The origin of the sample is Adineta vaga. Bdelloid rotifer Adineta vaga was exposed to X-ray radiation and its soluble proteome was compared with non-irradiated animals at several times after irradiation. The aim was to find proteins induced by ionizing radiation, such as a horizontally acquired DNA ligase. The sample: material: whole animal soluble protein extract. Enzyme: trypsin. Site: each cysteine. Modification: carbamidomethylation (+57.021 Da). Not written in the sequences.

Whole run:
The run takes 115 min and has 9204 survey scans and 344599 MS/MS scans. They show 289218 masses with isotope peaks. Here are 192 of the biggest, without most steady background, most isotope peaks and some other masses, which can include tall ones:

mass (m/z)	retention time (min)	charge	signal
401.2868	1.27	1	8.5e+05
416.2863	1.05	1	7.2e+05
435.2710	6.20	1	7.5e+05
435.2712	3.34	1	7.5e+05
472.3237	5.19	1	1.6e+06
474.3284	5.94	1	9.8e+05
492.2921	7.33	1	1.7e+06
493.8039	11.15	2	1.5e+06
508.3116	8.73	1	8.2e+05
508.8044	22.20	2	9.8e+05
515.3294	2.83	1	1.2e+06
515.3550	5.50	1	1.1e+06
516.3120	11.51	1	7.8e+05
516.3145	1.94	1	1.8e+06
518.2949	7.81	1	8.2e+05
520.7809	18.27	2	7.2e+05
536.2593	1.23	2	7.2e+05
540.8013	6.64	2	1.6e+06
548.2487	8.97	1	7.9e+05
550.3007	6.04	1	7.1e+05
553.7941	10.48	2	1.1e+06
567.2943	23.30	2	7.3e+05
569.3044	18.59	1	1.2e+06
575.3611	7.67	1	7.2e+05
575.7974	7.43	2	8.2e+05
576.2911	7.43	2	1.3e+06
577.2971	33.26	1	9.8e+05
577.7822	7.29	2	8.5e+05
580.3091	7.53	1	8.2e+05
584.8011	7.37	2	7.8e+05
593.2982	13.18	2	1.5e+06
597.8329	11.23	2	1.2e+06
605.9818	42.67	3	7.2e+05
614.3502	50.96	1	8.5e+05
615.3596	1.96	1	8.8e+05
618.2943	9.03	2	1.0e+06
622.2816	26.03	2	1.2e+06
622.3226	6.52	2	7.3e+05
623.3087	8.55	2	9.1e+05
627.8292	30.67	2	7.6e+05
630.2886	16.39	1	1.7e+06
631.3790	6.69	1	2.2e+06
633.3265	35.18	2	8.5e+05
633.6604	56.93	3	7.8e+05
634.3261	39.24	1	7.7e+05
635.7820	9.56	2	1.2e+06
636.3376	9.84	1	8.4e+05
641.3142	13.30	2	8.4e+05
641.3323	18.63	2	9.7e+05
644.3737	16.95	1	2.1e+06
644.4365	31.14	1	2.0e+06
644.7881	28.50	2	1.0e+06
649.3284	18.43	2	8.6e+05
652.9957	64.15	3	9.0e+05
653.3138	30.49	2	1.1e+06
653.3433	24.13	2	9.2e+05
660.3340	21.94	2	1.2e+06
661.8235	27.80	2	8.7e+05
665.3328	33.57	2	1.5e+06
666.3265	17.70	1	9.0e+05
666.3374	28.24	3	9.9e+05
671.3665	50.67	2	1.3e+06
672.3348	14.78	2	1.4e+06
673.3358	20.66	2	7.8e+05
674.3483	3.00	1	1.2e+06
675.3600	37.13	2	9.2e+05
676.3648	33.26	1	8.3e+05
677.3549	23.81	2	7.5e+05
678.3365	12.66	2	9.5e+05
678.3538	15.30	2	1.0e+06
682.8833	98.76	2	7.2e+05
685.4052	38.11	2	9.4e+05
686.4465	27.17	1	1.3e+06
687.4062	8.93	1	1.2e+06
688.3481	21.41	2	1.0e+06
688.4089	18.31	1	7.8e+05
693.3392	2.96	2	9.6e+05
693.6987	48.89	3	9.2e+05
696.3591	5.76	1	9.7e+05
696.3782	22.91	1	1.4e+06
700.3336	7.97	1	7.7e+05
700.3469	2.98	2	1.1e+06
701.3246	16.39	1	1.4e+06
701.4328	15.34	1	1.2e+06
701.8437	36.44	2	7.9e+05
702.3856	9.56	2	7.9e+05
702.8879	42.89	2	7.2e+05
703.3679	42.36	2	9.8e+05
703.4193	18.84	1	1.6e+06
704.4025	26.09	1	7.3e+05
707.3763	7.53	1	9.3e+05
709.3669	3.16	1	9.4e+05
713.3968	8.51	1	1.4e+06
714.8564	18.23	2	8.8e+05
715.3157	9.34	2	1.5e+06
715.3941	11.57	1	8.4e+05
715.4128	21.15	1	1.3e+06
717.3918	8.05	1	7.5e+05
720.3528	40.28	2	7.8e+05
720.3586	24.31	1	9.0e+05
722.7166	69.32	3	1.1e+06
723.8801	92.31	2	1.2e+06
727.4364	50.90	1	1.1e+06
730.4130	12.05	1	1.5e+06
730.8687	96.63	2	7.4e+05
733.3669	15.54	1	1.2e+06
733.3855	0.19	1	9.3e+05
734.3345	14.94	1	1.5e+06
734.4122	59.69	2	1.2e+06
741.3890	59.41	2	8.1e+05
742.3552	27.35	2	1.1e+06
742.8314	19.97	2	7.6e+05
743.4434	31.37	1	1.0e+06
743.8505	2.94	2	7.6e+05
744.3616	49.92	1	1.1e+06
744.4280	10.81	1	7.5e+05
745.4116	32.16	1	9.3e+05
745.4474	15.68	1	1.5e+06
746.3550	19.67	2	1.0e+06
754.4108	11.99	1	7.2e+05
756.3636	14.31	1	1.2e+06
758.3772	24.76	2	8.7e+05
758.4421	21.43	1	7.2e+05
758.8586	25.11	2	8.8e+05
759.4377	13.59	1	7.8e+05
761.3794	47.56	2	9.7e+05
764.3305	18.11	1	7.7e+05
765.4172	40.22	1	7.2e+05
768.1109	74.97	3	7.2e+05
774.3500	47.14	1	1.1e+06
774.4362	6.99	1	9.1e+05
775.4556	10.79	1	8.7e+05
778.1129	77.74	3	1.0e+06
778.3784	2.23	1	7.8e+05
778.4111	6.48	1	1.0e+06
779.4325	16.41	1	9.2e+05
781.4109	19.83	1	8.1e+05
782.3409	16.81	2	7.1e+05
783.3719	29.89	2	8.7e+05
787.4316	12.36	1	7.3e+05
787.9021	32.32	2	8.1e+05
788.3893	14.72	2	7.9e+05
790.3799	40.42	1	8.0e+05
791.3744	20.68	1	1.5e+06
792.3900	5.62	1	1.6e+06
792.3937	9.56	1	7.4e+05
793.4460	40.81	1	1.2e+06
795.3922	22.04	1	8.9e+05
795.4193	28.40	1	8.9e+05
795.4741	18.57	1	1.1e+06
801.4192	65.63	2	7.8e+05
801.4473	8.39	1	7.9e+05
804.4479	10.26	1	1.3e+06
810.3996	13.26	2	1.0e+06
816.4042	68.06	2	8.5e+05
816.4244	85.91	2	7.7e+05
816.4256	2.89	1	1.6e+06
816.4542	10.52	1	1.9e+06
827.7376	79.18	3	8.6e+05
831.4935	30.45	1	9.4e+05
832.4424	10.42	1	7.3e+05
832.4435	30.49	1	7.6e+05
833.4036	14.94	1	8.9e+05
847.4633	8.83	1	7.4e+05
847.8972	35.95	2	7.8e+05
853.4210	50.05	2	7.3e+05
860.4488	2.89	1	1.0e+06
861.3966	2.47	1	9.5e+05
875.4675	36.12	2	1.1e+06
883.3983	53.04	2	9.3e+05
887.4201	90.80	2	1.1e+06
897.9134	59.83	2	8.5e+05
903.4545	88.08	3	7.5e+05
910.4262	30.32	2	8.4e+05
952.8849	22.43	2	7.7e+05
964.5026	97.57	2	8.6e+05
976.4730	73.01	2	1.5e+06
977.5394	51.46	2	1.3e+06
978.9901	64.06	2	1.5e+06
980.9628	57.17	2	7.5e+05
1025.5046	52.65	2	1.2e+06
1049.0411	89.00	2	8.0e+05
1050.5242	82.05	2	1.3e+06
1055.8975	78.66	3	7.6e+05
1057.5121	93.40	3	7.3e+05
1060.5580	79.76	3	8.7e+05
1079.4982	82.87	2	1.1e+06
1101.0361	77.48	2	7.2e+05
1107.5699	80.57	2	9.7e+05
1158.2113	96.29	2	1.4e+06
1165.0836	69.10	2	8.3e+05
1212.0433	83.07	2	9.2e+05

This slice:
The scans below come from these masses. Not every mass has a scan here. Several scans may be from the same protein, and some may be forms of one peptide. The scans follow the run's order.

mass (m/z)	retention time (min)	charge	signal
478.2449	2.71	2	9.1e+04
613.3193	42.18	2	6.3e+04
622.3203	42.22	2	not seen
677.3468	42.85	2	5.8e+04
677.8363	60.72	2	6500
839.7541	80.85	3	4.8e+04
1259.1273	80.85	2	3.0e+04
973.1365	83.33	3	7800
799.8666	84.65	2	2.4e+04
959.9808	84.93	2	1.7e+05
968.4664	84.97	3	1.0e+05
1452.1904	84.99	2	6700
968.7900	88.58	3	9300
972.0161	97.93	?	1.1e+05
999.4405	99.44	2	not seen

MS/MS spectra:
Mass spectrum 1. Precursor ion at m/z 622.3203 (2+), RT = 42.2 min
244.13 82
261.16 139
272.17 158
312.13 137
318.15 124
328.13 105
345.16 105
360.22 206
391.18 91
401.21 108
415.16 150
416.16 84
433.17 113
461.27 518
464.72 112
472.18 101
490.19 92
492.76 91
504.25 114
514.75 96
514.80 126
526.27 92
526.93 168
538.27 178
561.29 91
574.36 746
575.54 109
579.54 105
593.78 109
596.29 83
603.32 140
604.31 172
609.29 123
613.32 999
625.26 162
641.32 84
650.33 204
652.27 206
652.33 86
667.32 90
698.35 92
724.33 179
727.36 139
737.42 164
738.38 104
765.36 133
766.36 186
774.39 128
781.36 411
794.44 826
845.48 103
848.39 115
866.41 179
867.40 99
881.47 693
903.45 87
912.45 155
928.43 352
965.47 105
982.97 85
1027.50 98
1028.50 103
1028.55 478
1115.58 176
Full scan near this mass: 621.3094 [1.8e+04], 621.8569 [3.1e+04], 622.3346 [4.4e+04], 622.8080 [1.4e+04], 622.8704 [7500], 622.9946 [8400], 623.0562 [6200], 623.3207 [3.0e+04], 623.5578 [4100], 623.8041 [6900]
Matched peaks: 613.32 [parent-H2O++] | 794.44 [y7] | 574.36 [y5] | 881.47 [y8] | 461.27 [y4] | 1028.55 [y9] | 360.22 [y3] | 652.27 [b6-H2O] | 866.41 [b8-H2O] | 1115.58 [y10] | 737.42 [y6] | 261.16 [y2] | 765.36 [b7-H2O] | 433.17 [b4-NH3] | 345.16 [b3-H2O] | 965.47 [b9-H2O] | 490.19 [b5-NH3] | 244.13 [y2-NH3]
Peptide candidates:
* QSFSGYLTVNK (near certain)

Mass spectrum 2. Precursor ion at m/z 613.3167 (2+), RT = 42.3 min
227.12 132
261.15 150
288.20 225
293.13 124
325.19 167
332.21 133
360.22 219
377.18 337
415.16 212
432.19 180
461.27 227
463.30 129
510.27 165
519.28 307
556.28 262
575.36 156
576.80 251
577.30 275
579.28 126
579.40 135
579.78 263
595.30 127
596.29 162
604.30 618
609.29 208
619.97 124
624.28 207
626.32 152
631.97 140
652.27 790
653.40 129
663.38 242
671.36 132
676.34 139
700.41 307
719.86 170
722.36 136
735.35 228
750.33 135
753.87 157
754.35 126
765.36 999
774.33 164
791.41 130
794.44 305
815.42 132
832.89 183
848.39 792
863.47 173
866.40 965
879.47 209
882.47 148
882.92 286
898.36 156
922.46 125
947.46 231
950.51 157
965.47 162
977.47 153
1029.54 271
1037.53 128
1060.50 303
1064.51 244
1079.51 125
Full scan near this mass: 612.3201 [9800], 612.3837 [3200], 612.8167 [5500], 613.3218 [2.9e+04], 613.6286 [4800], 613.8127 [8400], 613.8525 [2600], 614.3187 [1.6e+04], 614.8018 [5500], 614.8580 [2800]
Relative to scan 1, this peptide measures about 18.01 Da lighter. Shared peaks include scan 1's y2, y3, y4 and y7. Shifted by that mass: that scan's y8 to 863.47.
Matched peaks: 765.36 [b7] | 866.40 [b8] | 848.39 [b8-H2O] | 652.27 [b6] | 604.30 [parent-H2O++] | 794.44 [y7] | 947.46 [b9-H2O] | 461.27 [y4] | 360.22 [y3] | 415.16 [b4-NH3] | 624.28 [a6] | 432.19 [b4] | 863.47 [y8] | 965.47 [b9] | 261.15 [y2] | 1079.51 [b10]
Peptide candidates:
* QSFS[Dehydrated]GYLTVNK (very likely)
* QS[Dehydrated]FSGYLTVNK (long shot)
Same sequence; the site is what is uncertain.

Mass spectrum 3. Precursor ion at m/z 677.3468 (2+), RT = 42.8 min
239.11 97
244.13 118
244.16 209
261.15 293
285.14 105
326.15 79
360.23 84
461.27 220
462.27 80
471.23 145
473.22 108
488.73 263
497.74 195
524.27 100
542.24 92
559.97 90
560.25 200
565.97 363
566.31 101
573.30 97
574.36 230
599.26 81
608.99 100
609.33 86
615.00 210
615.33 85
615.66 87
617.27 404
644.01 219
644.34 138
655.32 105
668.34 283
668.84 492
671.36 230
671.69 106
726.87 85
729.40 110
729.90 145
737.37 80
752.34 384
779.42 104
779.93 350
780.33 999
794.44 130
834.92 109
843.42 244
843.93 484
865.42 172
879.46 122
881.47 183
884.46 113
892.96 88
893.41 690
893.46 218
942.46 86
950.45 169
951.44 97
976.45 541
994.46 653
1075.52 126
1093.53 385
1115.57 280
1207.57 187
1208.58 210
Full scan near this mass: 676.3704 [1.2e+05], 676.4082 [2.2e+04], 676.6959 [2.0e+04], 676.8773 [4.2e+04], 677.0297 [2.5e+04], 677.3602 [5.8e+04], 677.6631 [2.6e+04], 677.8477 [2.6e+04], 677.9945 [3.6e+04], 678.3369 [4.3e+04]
Matched peaks: 780.33 [b7] | 893.41 [b8] | 994.46 [b9] | 976.45 [b9-H2O] | 668.84 [parent-NH3++] | 617.27 [b6] | 1093.53 [b10] | 752.34 [a7] | 261.15 [y2] | 668.34 [parent-H2O++] | 574.36 [y5] | 461.27 [y4] | 1208.58 [y11-NH3] | 560.25 [b5] | 1207.57 [b11] | 881.47 [y8] | 865.42 [a8] | 794.44 [y7] | 1075.52 [b10-H2O] | 244.13 [y2-NH3] | 473.22 [b4] | 239.11 [b2-H2O] | 542.24 [b5-H2O] | 360.23 [y3] | 599.26 [b6-H2O] | 326.15 [b3]
Peptide candidates:
* QQS[Dehydrated]FSGYLTVNK (long shot)

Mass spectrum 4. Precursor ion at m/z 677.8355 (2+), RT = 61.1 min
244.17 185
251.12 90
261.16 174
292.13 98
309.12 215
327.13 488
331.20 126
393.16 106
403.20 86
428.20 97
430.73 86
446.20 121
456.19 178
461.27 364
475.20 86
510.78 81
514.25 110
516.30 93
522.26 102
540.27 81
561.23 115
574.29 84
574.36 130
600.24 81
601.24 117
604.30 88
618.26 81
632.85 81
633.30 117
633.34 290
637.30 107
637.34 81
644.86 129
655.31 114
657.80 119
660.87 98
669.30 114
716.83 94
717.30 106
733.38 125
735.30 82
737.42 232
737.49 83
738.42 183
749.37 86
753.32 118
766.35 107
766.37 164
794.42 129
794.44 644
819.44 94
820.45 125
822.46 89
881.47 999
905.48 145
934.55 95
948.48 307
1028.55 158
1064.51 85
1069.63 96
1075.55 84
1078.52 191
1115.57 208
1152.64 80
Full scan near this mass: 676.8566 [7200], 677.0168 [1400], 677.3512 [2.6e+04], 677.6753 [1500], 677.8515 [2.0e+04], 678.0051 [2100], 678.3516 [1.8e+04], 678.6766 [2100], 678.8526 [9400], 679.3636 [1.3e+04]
Relative to scan 1, the neutral mass is about 111.03 Da heavier. Recurring here: scan 1's y2, y4, y5, y6, y7, y8, y9 and y10.
Matched peaks: 881.47 [y8] | 794.44 [y7] | 327.13 [b3] | 461.27 [y4] | 737.42 [y6] | 309.12 [b3-H2O] | 1115.57 [y10] | 456.19 [b4-H2O] | 261.16 [y2] | 1028.55 [y9] | 574.36 [y5] | 561.23 [b5] | 600.24 [b6-H2O] | 618.26 [b6]
Peptide candidates:
* [Gln->pyro-Glu]-QQSFSGYLTVNK (near certain)

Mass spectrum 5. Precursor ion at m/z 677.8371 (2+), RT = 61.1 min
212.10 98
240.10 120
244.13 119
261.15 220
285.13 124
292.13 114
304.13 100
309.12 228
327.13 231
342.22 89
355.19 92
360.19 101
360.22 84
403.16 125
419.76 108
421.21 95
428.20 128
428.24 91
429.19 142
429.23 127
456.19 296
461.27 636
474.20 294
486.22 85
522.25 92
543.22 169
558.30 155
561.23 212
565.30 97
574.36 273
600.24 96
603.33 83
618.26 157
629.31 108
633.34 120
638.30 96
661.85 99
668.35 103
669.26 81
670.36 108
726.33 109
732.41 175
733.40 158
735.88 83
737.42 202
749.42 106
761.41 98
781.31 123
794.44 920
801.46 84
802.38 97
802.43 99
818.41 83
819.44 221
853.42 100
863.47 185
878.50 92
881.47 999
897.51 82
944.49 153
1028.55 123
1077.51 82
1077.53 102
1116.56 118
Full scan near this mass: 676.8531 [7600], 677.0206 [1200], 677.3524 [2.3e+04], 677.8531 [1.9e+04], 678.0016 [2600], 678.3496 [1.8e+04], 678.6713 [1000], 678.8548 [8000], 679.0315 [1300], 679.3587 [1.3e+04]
Same precursor as scan 4 and at about the same time. The peaks in common include scan 4's b6, y2, y4, y5, y6, y7, y8 and y9.
Matched peaks: 881.47 [y8] | 794.44 [y7] | 461.27 [y4] | 456.19 [b4-H2O] | 474.20 [b4] | 574.36 [y5] | 327.13 [b3] | 309.12 [b3-H2O] | 261.15 [y2] | 561.23 [b5] | 737.42 [y6] | 863.47 [y8-H2O] | 543.22 [b5-H2O] | 618.26 [b6] | 781.31 [b7] | 1028.55 [y9] | 240.10 [b2] | 244.13 [y2-NH3] | 292.13 [int FSG] | 212.10 [a2] | 600.24 [b6-H2O] | 421.21 [int SGYL] | 360.22 [y3] | 1077.51 [b10-NH3]
Peptide candidates:
* [Gln->pyro-Glu]-QQSFSGYLTVNK (near certain)

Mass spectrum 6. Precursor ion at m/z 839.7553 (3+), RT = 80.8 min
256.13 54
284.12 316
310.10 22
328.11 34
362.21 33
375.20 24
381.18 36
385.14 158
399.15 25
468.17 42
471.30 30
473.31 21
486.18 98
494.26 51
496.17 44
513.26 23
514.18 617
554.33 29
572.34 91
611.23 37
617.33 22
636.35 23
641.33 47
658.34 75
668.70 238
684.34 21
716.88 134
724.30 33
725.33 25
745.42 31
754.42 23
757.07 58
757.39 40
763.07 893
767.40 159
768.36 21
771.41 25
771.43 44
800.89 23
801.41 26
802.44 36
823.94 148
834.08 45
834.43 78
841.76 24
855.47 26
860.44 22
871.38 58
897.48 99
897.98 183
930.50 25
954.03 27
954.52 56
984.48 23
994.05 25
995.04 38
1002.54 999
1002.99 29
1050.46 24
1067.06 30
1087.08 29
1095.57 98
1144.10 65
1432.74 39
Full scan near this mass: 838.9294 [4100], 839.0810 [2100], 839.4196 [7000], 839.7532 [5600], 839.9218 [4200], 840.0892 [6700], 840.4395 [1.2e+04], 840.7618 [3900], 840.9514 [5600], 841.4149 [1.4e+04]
Matched peaks: 1002.54 [y17++] | 763.07 [y20+++] | 514.18 [b5] | 284.12 [int PGE] | 897.98 [y15++ iso1] | 767.40 [y13++] | 385.14 [b4] | 823.94 [y14++] | 716.88 [y12++] | 897.48 [y15++] | 486.18 [a5] | 1095.57 [y19++] | 572.34 [int PLFLT] | 1144.10 [y20++] | 871.38 [b8] | 494.26 [int PGEPL] | 641.33 [int PGEPLF] | 834.08 [parent-NH3+++] | 496.17 [b5-H2O] | 1432.74 [y12] | 611.23 [b6] | 802.44 [y7] | 381.18 [int PGEP] | 328.11 [b3] | 745.42 [y6] | 1067.06 [y18++] | 954.03 [y16++] | 801.41 [y21+++] | 930.50 [y8] | 399.15 [int DPGE] | 375.20 [y3] | 984.48 [b9] | 617.33 [y5] | 310.10 [b3-H2O]
Peptide candidates:
* DDPGEPLFLTPYLEQGKIEEAR (near certain)

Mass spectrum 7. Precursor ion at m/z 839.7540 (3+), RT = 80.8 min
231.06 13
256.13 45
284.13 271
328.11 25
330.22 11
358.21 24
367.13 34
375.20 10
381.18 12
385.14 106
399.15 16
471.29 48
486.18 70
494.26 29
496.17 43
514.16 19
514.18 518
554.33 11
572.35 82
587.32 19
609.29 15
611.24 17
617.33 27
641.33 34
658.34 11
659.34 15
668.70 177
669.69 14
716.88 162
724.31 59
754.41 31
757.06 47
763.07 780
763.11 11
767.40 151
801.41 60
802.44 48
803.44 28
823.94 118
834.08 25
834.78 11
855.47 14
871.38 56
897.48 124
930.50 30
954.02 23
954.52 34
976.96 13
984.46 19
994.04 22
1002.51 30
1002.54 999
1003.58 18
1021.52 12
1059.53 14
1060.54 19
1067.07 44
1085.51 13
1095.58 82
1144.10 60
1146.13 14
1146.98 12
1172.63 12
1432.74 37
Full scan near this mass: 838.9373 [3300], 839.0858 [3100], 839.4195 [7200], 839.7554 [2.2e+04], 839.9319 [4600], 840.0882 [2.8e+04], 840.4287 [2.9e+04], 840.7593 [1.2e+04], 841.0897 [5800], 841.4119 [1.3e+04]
The same precursor as scan 6 and at about the same time. The peaks in common include scan 6's y15++, y16++, y17++, y18++, y19++, y20++, y20+++ and y21+++.
Matched peaks: 1002.54 [y17++] | 763.07 [y20+++] | 514.18 [b5] | 284.13 [int PGE] | 716.88 [y12++] | 767.40 [y13++] | 897.48 [y15++] | 823.94 [y14++] | 385.14 [b4] | 1095.58 [y19++] | 572.35 [int PLFLT] | 486.18 [a5] | 1144.10 [y20++] | 801.41 [y21+++] | 724.31 [b7] | 871.38 [b8] | 802.44 [y7] | 471.29 [int PLFL] | 1067.07 [y18++] | 496.17 [b5-H2O] | 1432.74 [y12] | 641.33 [int PGEPLF] | 367.13 [b4-H2O] | 954.52 [y16++ iso1] | 930.50 [y8] | 494.26 [int PGEPL] | 617.33 [y5] | 834.08 [parent-NH3+++] | 328.11 [b3] | 358.21 [int PLF] | 954.02 [y16++] | 994.04 [y17-NH3++] | 984.46 [b9] | 611.24 [b6] | 399.15 [int DPGE] | 659.34 [y11-H2O++] | 1059.53 [y9] | 231.06 [b2] | 1085.51 [b10] | 381.18 [int PGEP] | 1172.63 [y10] | 375.20 [y3]
Peptide candidates:
* DDPGEPLFLTPYLEQGKIEEAR (near certain)

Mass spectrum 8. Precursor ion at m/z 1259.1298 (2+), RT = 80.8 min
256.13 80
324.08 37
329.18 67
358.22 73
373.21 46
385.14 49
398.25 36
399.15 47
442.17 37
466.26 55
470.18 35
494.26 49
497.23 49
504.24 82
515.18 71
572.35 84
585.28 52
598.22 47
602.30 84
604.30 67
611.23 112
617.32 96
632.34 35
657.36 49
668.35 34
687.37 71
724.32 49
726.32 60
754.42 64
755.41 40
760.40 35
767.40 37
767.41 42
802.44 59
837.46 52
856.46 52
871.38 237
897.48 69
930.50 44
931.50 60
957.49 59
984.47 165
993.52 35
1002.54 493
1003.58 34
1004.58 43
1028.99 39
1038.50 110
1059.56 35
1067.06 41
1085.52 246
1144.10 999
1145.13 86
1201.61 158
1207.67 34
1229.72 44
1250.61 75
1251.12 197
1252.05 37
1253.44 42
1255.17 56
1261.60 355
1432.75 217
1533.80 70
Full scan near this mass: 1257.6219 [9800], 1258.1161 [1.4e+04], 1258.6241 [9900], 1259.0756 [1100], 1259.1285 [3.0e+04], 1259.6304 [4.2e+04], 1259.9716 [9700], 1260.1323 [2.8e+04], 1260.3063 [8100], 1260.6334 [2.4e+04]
Same neutral mass as scan 6, in a different charge state and at about the same time. Recurring here: that scan's y7, y8, y12, y13++, y15++, y17++, y18++ and y20++.
Matched peaks: 1144.10 [y20++] | 1002.54 [y17++] | 1085.52 [b10] | 871.38 [b8] | 1432.75 [y12] | 1251.12 [parent-NH3++ iso1] | 984.47 [b9] | 1201.61 [y21++] | 611.23 [b6] | 617.32 [y5] | 572.35 [int PLFLT] | 504.24 [y4] | 1250.61 [parent-NH3++] | 358.22 [int PLF] | 1533.80 [y13] | 897.48 [y15++] | 802.44 [y7] | 385.14 [b4] | 724.32 [b7] | 399.15 [int DPGE] | 930.50 [y8] | 1067.06 [y18++] | 767.40 [y13++] | 993.52 [y17-H2O++] | 1059.56 [y9] | 668.35 [y11++]
Peptide candidates:
* DDPGEPLFLTPYLEQGKIEEAR (near certain)

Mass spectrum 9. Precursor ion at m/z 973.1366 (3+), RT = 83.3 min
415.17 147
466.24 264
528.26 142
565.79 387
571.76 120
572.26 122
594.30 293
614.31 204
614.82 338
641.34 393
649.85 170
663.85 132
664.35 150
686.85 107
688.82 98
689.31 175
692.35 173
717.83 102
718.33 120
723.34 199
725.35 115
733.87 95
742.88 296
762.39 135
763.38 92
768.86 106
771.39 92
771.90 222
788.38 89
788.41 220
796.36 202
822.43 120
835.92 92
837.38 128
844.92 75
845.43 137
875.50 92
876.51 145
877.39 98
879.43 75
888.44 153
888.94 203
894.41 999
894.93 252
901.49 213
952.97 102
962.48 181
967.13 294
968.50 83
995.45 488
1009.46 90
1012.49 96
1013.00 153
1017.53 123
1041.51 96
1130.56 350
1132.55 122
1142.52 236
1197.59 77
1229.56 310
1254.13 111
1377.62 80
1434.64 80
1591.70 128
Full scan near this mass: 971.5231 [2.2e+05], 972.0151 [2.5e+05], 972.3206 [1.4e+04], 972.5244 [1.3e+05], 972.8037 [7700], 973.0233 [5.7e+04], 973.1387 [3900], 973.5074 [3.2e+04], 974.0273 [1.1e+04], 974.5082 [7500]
Matched peaks: none
Peptide candidates: unassigned

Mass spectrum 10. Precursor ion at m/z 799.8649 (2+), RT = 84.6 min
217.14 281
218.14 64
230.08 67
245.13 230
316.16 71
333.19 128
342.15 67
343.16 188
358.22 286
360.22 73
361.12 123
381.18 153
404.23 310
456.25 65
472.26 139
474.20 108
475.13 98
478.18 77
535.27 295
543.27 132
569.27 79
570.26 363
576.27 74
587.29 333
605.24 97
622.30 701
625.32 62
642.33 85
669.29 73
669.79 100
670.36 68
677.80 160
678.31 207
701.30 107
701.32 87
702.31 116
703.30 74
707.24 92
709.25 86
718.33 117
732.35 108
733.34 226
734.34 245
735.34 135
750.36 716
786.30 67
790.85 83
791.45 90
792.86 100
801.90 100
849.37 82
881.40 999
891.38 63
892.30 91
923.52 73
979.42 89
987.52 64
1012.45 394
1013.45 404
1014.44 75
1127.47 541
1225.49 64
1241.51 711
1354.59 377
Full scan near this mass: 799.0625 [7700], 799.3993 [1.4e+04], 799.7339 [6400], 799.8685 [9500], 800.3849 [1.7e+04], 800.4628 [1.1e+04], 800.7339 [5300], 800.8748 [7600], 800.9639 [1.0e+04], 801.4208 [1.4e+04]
Matched peaks: none
Peptide candidates: unknown

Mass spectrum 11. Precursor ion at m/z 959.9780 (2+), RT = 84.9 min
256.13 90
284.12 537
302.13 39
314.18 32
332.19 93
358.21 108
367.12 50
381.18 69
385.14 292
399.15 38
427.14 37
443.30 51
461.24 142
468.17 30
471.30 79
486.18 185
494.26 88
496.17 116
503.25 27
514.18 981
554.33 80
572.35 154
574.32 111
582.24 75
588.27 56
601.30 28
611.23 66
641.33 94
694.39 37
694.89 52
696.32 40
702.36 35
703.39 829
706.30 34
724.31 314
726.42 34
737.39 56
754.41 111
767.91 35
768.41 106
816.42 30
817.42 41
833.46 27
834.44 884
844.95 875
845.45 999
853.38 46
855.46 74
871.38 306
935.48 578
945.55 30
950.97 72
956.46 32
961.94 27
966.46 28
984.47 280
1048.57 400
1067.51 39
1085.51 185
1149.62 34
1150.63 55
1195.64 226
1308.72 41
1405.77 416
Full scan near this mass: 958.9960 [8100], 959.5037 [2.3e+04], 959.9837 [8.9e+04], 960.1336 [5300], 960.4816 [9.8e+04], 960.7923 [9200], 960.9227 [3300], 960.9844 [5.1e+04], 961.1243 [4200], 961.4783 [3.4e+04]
Compared with scan 7, this peptide measures about 598.30 Da lighter. The peaks in common include scan 7's b4, b5, b6, b7, b8, b9 and b10. Shifted by that mass, divided by the ion's charge: scan 7's y8 to 332.19 (y3 here), y9 to 461.24 (y4 here), y10 to 574.32 (y5 here), y12 to 834.44 (y7 here), y17++ to 703.39 (y12++ here).
Matched peaks: 845.45 [y15++ iso1] | 514.18 [b5] | 834.44 [y7] | 844.95 [y15++] | 703.39 [y12++] | 935.48 [y8] | 284.12 [int PGE] | 1405.77 [y12] | 1048.57 [y9] | 724.31 [b7] | 871.38 [b8] | 385.14 [b4] | 984.47 [b9] | 1195.64 [y10] | 486.18 [a5] | 1085.51 [b10] | 572.35 [int PLFLT] | 461.24 [y4] | 496.17 [b5-H2O] | 574.32 [y5] | 358.21 [int PLF] | 641.33 [int PGEPLF] | 332.19 [y3] | 494.26 [int PGEPL] | 471.30 [int PLFL] | 950.97 [parent-H2O++] | 381.18 [int PGEP] | 611.23 [b6] | 737.39 [y6] | 694.89 [y12-H2O++ iso1] | 367.12 [b4-H2O] | 853.38 [b8-H2O] | 817.42 [y7-NH3] | 1308.72 [y11] | 696.32 [a7] | 1067.51 [b10-H2O] | 399.15 [int DPGE] | 694.39 [y12-H2O++] | 767.91 [y13++] | 706.30 [b7-H2O] | 314.18 [y3-H2O] | 816.42 [y7-H2O] | 966.46 [b9-H2O] | 503.25 [int PYLE]
Peptide candidates:
* DDPGEPLFLTPYLEQGK (near certain)

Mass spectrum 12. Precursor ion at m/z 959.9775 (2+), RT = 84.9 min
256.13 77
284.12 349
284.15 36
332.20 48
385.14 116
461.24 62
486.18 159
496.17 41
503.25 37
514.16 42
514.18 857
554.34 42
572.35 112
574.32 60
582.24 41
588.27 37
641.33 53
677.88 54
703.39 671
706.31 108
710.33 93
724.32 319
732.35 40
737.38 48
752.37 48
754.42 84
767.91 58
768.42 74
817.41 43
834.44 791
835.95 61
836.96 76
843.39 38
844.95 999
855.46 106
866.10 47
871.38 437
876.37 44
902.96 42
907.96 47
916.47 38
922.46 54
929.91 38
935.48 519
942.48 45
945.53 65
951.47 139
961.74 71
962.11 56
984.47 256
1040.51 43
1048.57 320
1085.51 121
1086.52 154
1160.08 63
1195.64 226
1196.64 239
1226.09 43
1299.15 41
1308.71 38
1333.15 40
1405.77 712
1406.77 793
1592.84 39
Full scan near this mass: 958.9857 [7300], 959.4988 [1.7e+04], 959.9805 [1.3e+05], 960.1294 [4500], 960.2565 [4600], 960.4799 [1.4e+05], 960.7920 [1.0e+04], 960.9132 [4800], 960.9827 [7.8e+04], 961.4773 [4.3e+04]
Same precursor as scan 11 and at about the same time. Recurring here: scan 11's y8, y9, y10, y11, y12, y12++, y13++ and y15++.
Matched peaks: 844.95 [y15++] | 514.18 [b5] | 1406.77 [y12 iso1] | 834.44 [y7] | 1405.77 [y12] | 703.39 [y12++] | 935.48 [y8] | 871.38 [b8] | 284.12 [int PGE] | 1048.57 [y9] | 724.32 [b7] | 984.47 [b9] | 1196.64 [y10 iso1] | 1195.64 [y10] | 486.18 [a5] | 1086.52 [b10 iso1] | 951.47 [parent-NH3++] | 1085.51 [b10] | 385.14 [b4] | 572.35 [int PLFLT] | 706.31 [b7-H2O] | 768.42 [y13++ iso1] | 461.24 [y4] | 835.95 [y15-H2O++] | 574.32 [y5] | 767.91 [y13++] | 641.33 [int PGEPLF] | 332.20 [y3] | 737.38 [y6] | 817.41 [y7-NH3] | 496.17 [b5-H2O] | 843.39 [a8] | 1308.71 [y11] | 503.25 [int PYLE]
Peptide candidates:
* DDPGEPLFLTPYLEQGK (near certain)

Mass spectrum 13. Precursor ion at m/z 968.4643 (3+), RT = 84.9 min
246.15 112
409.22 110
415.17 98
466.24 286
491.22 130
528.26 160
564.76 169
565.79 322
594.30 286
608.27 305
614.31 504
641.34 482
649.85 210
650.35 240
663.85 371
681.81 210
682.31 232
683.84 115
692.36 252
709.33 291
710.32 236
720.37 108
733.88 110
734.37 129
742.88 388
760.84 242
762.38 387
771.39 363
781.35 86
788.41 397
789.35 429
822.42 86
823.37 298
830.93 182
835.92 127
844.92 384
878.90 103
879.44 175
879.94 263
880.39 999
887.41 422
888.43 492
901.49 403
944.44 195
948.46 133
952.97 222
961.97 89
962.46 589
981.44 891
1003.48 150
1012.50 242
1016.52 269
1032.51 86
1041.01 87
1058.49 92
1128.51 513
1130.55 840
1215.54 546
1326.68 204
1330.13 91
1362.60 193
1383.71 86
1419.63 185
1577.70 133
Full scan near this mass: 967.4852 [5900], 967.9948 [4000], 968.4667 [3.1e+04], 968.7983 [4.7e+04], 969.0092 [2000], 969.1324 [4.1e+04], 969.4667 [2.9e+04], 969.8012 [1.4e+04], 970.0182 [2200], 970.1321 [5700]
Matched peaks: 880.39 [y8] | 981.44 [y9] | 1130.55 [b9] | 962.46 [parent-H2O+++] | 1215.54 [y11] | 1128.51 [y10] | 614.31 [b10++] | 641.34 [b5] | 789.35 [y15++] | 887.41 [y17++] | 901.49 [b7] | 788.41 [b6] | 742.88 [b13++] | 762.38 [b14-H2O++] | 844.92 [b15++] | 663.85 [b11++] | 771.39 [b14++] | 565.79 [b9++] | 608.27 [y11++] | 823.37 [y7] | 709.33 [y6] | 594.30 [y5] | 466.24 [y4] | 1016.52 [b8] | 879.94 [b16-NH3++] | 692.36 [b12++] | 1012.50 [b18++] | 760.84 [y14++] | 710.32 [y13++] | 682.31 [y12++ iso1] | 952.97 [b17-H2O++] | 681.81 [y12++] | 1326.68 [b11] | 944.44 [y18++] | 1362.60 [y12] | 1419.63 [y13] | 879.44 [b16-H2O++] | 564.76 [y10++] | 528.26 [b4] | 1003.48 [b18-H2O++] | 1577.70 [y15] | 491.22 [y9++] | 734.37 [b13-NH3++] | 835.92 [b15-H2O++] | 683.84 [b12-NH3++] | 246.15 [y2] | 733.88 [b13-H2O++] | 409.22 [y3] | 878.90 [y17-NH3++] | 415.17 [b3] | 1058.49 [y20++] | 961.97 [b17++] | 1041.01 [b19++] | 1032.51 [b19-NH3++] | 1383.71 [b12]
Peptide candidates:
* NYHLIFIDNPVGTGFSFTGNDQGYAR (near certain)

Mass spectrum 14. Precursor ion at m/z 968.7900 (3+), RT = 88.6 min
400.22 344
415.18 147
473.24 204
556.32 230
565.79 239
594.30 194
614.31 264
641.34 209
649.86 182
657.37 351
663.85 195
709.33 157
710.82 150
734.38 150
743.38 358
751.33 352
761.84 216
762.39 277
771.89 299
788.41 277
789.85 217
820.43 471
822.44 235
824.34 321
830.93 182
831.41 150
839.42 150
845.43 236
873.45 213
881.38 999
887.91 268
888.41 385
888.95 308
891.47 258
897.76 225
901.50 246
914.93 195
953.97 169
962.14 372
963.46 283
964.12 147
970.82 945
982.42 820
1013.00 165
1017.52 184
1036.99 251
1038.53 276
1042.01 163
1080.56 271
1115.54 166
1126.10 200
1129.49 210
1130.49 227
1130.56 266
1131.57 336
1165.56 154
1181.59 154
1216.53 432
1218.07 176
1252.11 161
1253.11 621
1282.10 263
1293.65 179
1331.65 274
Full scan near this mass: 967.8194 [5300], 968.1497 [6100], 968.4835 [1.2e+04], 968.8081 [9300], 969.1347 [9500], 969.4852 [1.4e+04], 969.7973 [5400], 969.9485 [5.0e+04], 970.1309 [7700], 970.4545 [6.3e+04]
Relative to scan 13, the neutral mass is about 0.98 Da heavier. Shared peaks include scan 13's b6, b7, b9, b9++, b10++, b11++, y5 and y6. Shifted by that mass, divided by the ion's charge: scan 13's y8 to 881.38, y9 to 982.42, y10 to 1129.49, y11 to 1216.53, y13++ to 710.82.
Matched peaks: 881.38 [y8] | 982.42 [y9] | 1216.53 [y11] | 888.41 [y17++ iso1] | 1131.57 [b9 iso1] | 762.39 [b14-H2O++] | 788.41 [b6] | 887.91 [y17++] | 1130.56 [b9] | 614.31 [b10++] | 901.50 [b7] | 565.79 [b9++] | 1130.49 [y10 iso1] | 789.85 [y15++] | 1129.49 [y10] | 641.34 [b5] | 663.85 [b11++] | 594.30 [y5] | 709.33 [y6] | 710.82 [y13++] | 415.18 [b3]
Peptide candidates:
* NYHLIFIDNPVGTGFSFTGN[Deamidated]DQGYAR (near certain)

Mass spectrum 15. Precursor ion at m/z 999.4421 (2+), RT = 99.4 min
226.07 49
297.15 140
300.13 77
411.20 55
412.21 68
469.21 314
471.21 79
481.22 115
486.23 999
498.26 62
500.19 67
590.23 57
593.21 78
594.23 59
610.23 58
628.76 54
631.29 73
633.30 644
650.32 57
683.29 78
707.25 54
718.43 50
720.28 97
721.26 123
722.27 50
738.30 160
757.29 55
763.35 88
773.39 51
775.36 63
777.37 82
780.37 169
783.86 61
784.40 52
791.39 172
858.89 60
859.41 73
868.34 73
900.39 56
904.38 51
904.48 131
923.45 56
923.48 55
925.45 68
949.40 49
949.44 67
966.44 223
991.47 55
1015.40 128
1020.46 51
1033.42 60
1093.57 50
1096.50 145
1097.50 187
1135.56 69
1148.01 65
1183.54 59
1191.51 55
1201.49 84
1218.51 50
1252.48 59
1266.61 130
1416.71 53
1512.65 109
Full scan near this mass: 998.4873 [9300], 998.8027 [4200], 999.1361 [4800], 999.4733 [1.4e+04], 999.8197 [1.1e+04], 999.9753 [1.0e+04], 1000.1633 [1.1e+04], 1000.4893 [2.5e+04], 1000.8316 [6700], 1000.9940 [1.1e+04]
Matched peaks: 486.23 [y5] | 633.30 [y6] | 469.21 [y5-NH3] | 966.44 [y8] | 780.37 [y7] | 738.30 [b6] | 1096.50 [y9-NH3] | 297.15 [int PAQ] | 1015.40 [b8-NH3] | 721.26 [b6-NH3] | 481.22 [int FFW] | 1512.65 [b11] | 720.28 [b6-H2O] | 763.35 [y7-NH3] | 1201.49 [b9-NH3] | 300.13 [y3-H2O] | 868.34 [b7-NH3] | 590.23 [b5-NH3] | 411.20 [int PAQN] | 1218.51 [b9]
Peptide candidates:
* QYNSNMFFWFFPAQNG (very likely)

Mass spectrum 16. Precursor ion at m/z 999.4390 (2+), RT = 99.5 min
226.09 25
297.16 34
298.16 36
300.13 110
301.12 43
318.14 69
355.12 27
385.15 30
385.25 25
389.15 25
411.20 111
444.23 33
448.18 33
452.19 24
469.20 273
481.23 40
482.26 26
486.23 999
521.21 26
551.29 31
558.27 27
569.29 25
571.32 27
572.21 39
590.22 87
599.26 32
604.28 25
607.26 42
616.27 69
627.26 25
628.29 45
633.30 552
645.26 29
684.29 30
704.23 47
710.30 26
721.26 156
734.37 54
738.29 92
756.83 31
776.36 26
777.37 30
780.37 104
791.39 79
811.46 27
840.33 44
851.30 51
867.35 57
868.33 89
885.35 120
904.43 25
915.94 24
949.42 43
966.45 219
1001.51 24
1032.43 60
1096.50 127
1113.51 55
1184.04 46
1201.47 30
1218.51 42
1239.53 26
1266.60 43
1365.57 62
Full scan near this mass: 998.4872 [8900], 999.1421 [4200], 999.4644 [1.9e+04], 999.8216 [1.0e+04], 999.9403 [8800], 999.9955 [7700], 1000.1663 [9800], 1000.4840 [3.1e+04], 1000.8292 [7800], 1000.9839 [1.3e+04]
Same precursor as scan 15 and at about the same time. The peaks in common include scan 15's b6, b9, y5, y6, y7 and y8.
Matched peaks: 486.23 [y5] | 633.30 [y6] | 469.20 [y5-NH3] | 966.45 [y8] | 721.26 [b6-NH3] | 1096.50 [y9-NH3] | 885.35 [b7] | 411.20 [int PAQN] | 300.13 [y3-H2O] | 780.37 [y7] | 738.29 [b6] | 868.33 [b7-NH3] | 590.22 [b5-NH3] | 616.27 [y6-NH3] | 318.14 [y3] | 1365.57 [b10] | 1032.43 [b8] | 867.35 [b7-H2O] | 1113.51 [y9] | 628.29 [int FFWF] | 301.12 [y3-NH3] | 949.42 [y8-NH3] | 607.26 [b5] | 1218.51 [b9] | 481.23 [int FFW] | 444.23 [int FPAQ] | 1201.47 [b9-NH3] | 710.30 [a6] | 389.15 [b3-NH3]
Peptide candidates:
* QYNSNMFFWFFPAQNG (near certain)

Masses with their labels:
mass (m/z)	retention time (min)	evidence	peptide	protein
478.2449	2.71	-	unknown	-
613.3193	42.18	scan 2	QSFS[Dehydrated]GYLTVNK (site uncertain)	Carboxypeptidase (A0A815JX05)
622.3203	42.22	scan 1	QSFSGYLTVNK	Carboxypeptidase (A0A815JX05)
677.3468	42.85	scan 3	QQS[Dehydrated]FSGYLTVNK (only a guess)	Carboxypeptidase (A0A815JX05), if the peptide is right
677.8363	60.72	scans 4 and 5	[Gln->pyro-Glu]-QQSFSGYLTVNK	Carboxypeptidase (A0A815JX05)
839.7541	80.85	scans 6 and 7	DDPGEPLFLTPYLEQGKIEEAR	Carboxypeptidase (A0A815JX05)
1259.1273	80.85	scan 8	DDPGEPLFLTPYLEQGKIEEAR	Carboxypeptidase (A0A815JX05)
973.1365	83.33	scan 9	unknown	-
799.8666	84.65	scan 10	unknown	-
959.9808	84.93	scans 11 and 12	DDPGEPLFLTPYLEQGK	Carboxypeptidase (A0A815JX05)
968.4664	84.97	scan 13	NYHLIFIDNPVGTGFSFTGNDQGYAR	a variant or close relative of Carboxypeptidase (A0A815JX05)
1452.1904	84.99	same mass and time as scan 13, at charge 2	NYHLIFIDNPVGTGFSFTGNDQGYAR	a variant or close relative of Carboxypeptidase (A0A815JX05)
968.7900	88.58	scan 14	NYHLIFIDNPVGTGFSFTGN[Deamidated]DQGYAR	a variant or close relative of Carboxypeptidase (A0A815JX05)
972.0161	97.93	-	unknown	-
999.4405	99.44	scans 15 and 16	QYNSNMFFWFFPAQNG	a variant or close relative of Carboxypeptidase (A0A815JX05)

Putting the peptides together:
- Scans 1, 2, 4, 5, 6, 7, 8, 11, 12, 13, 14, 15 and 16: 6 peptides of Carboxypeptidase (XAT740_LOCUS33273, A0A815JX05, Adineta ricciae) or of its close relatives. Scan 3 may belong here too.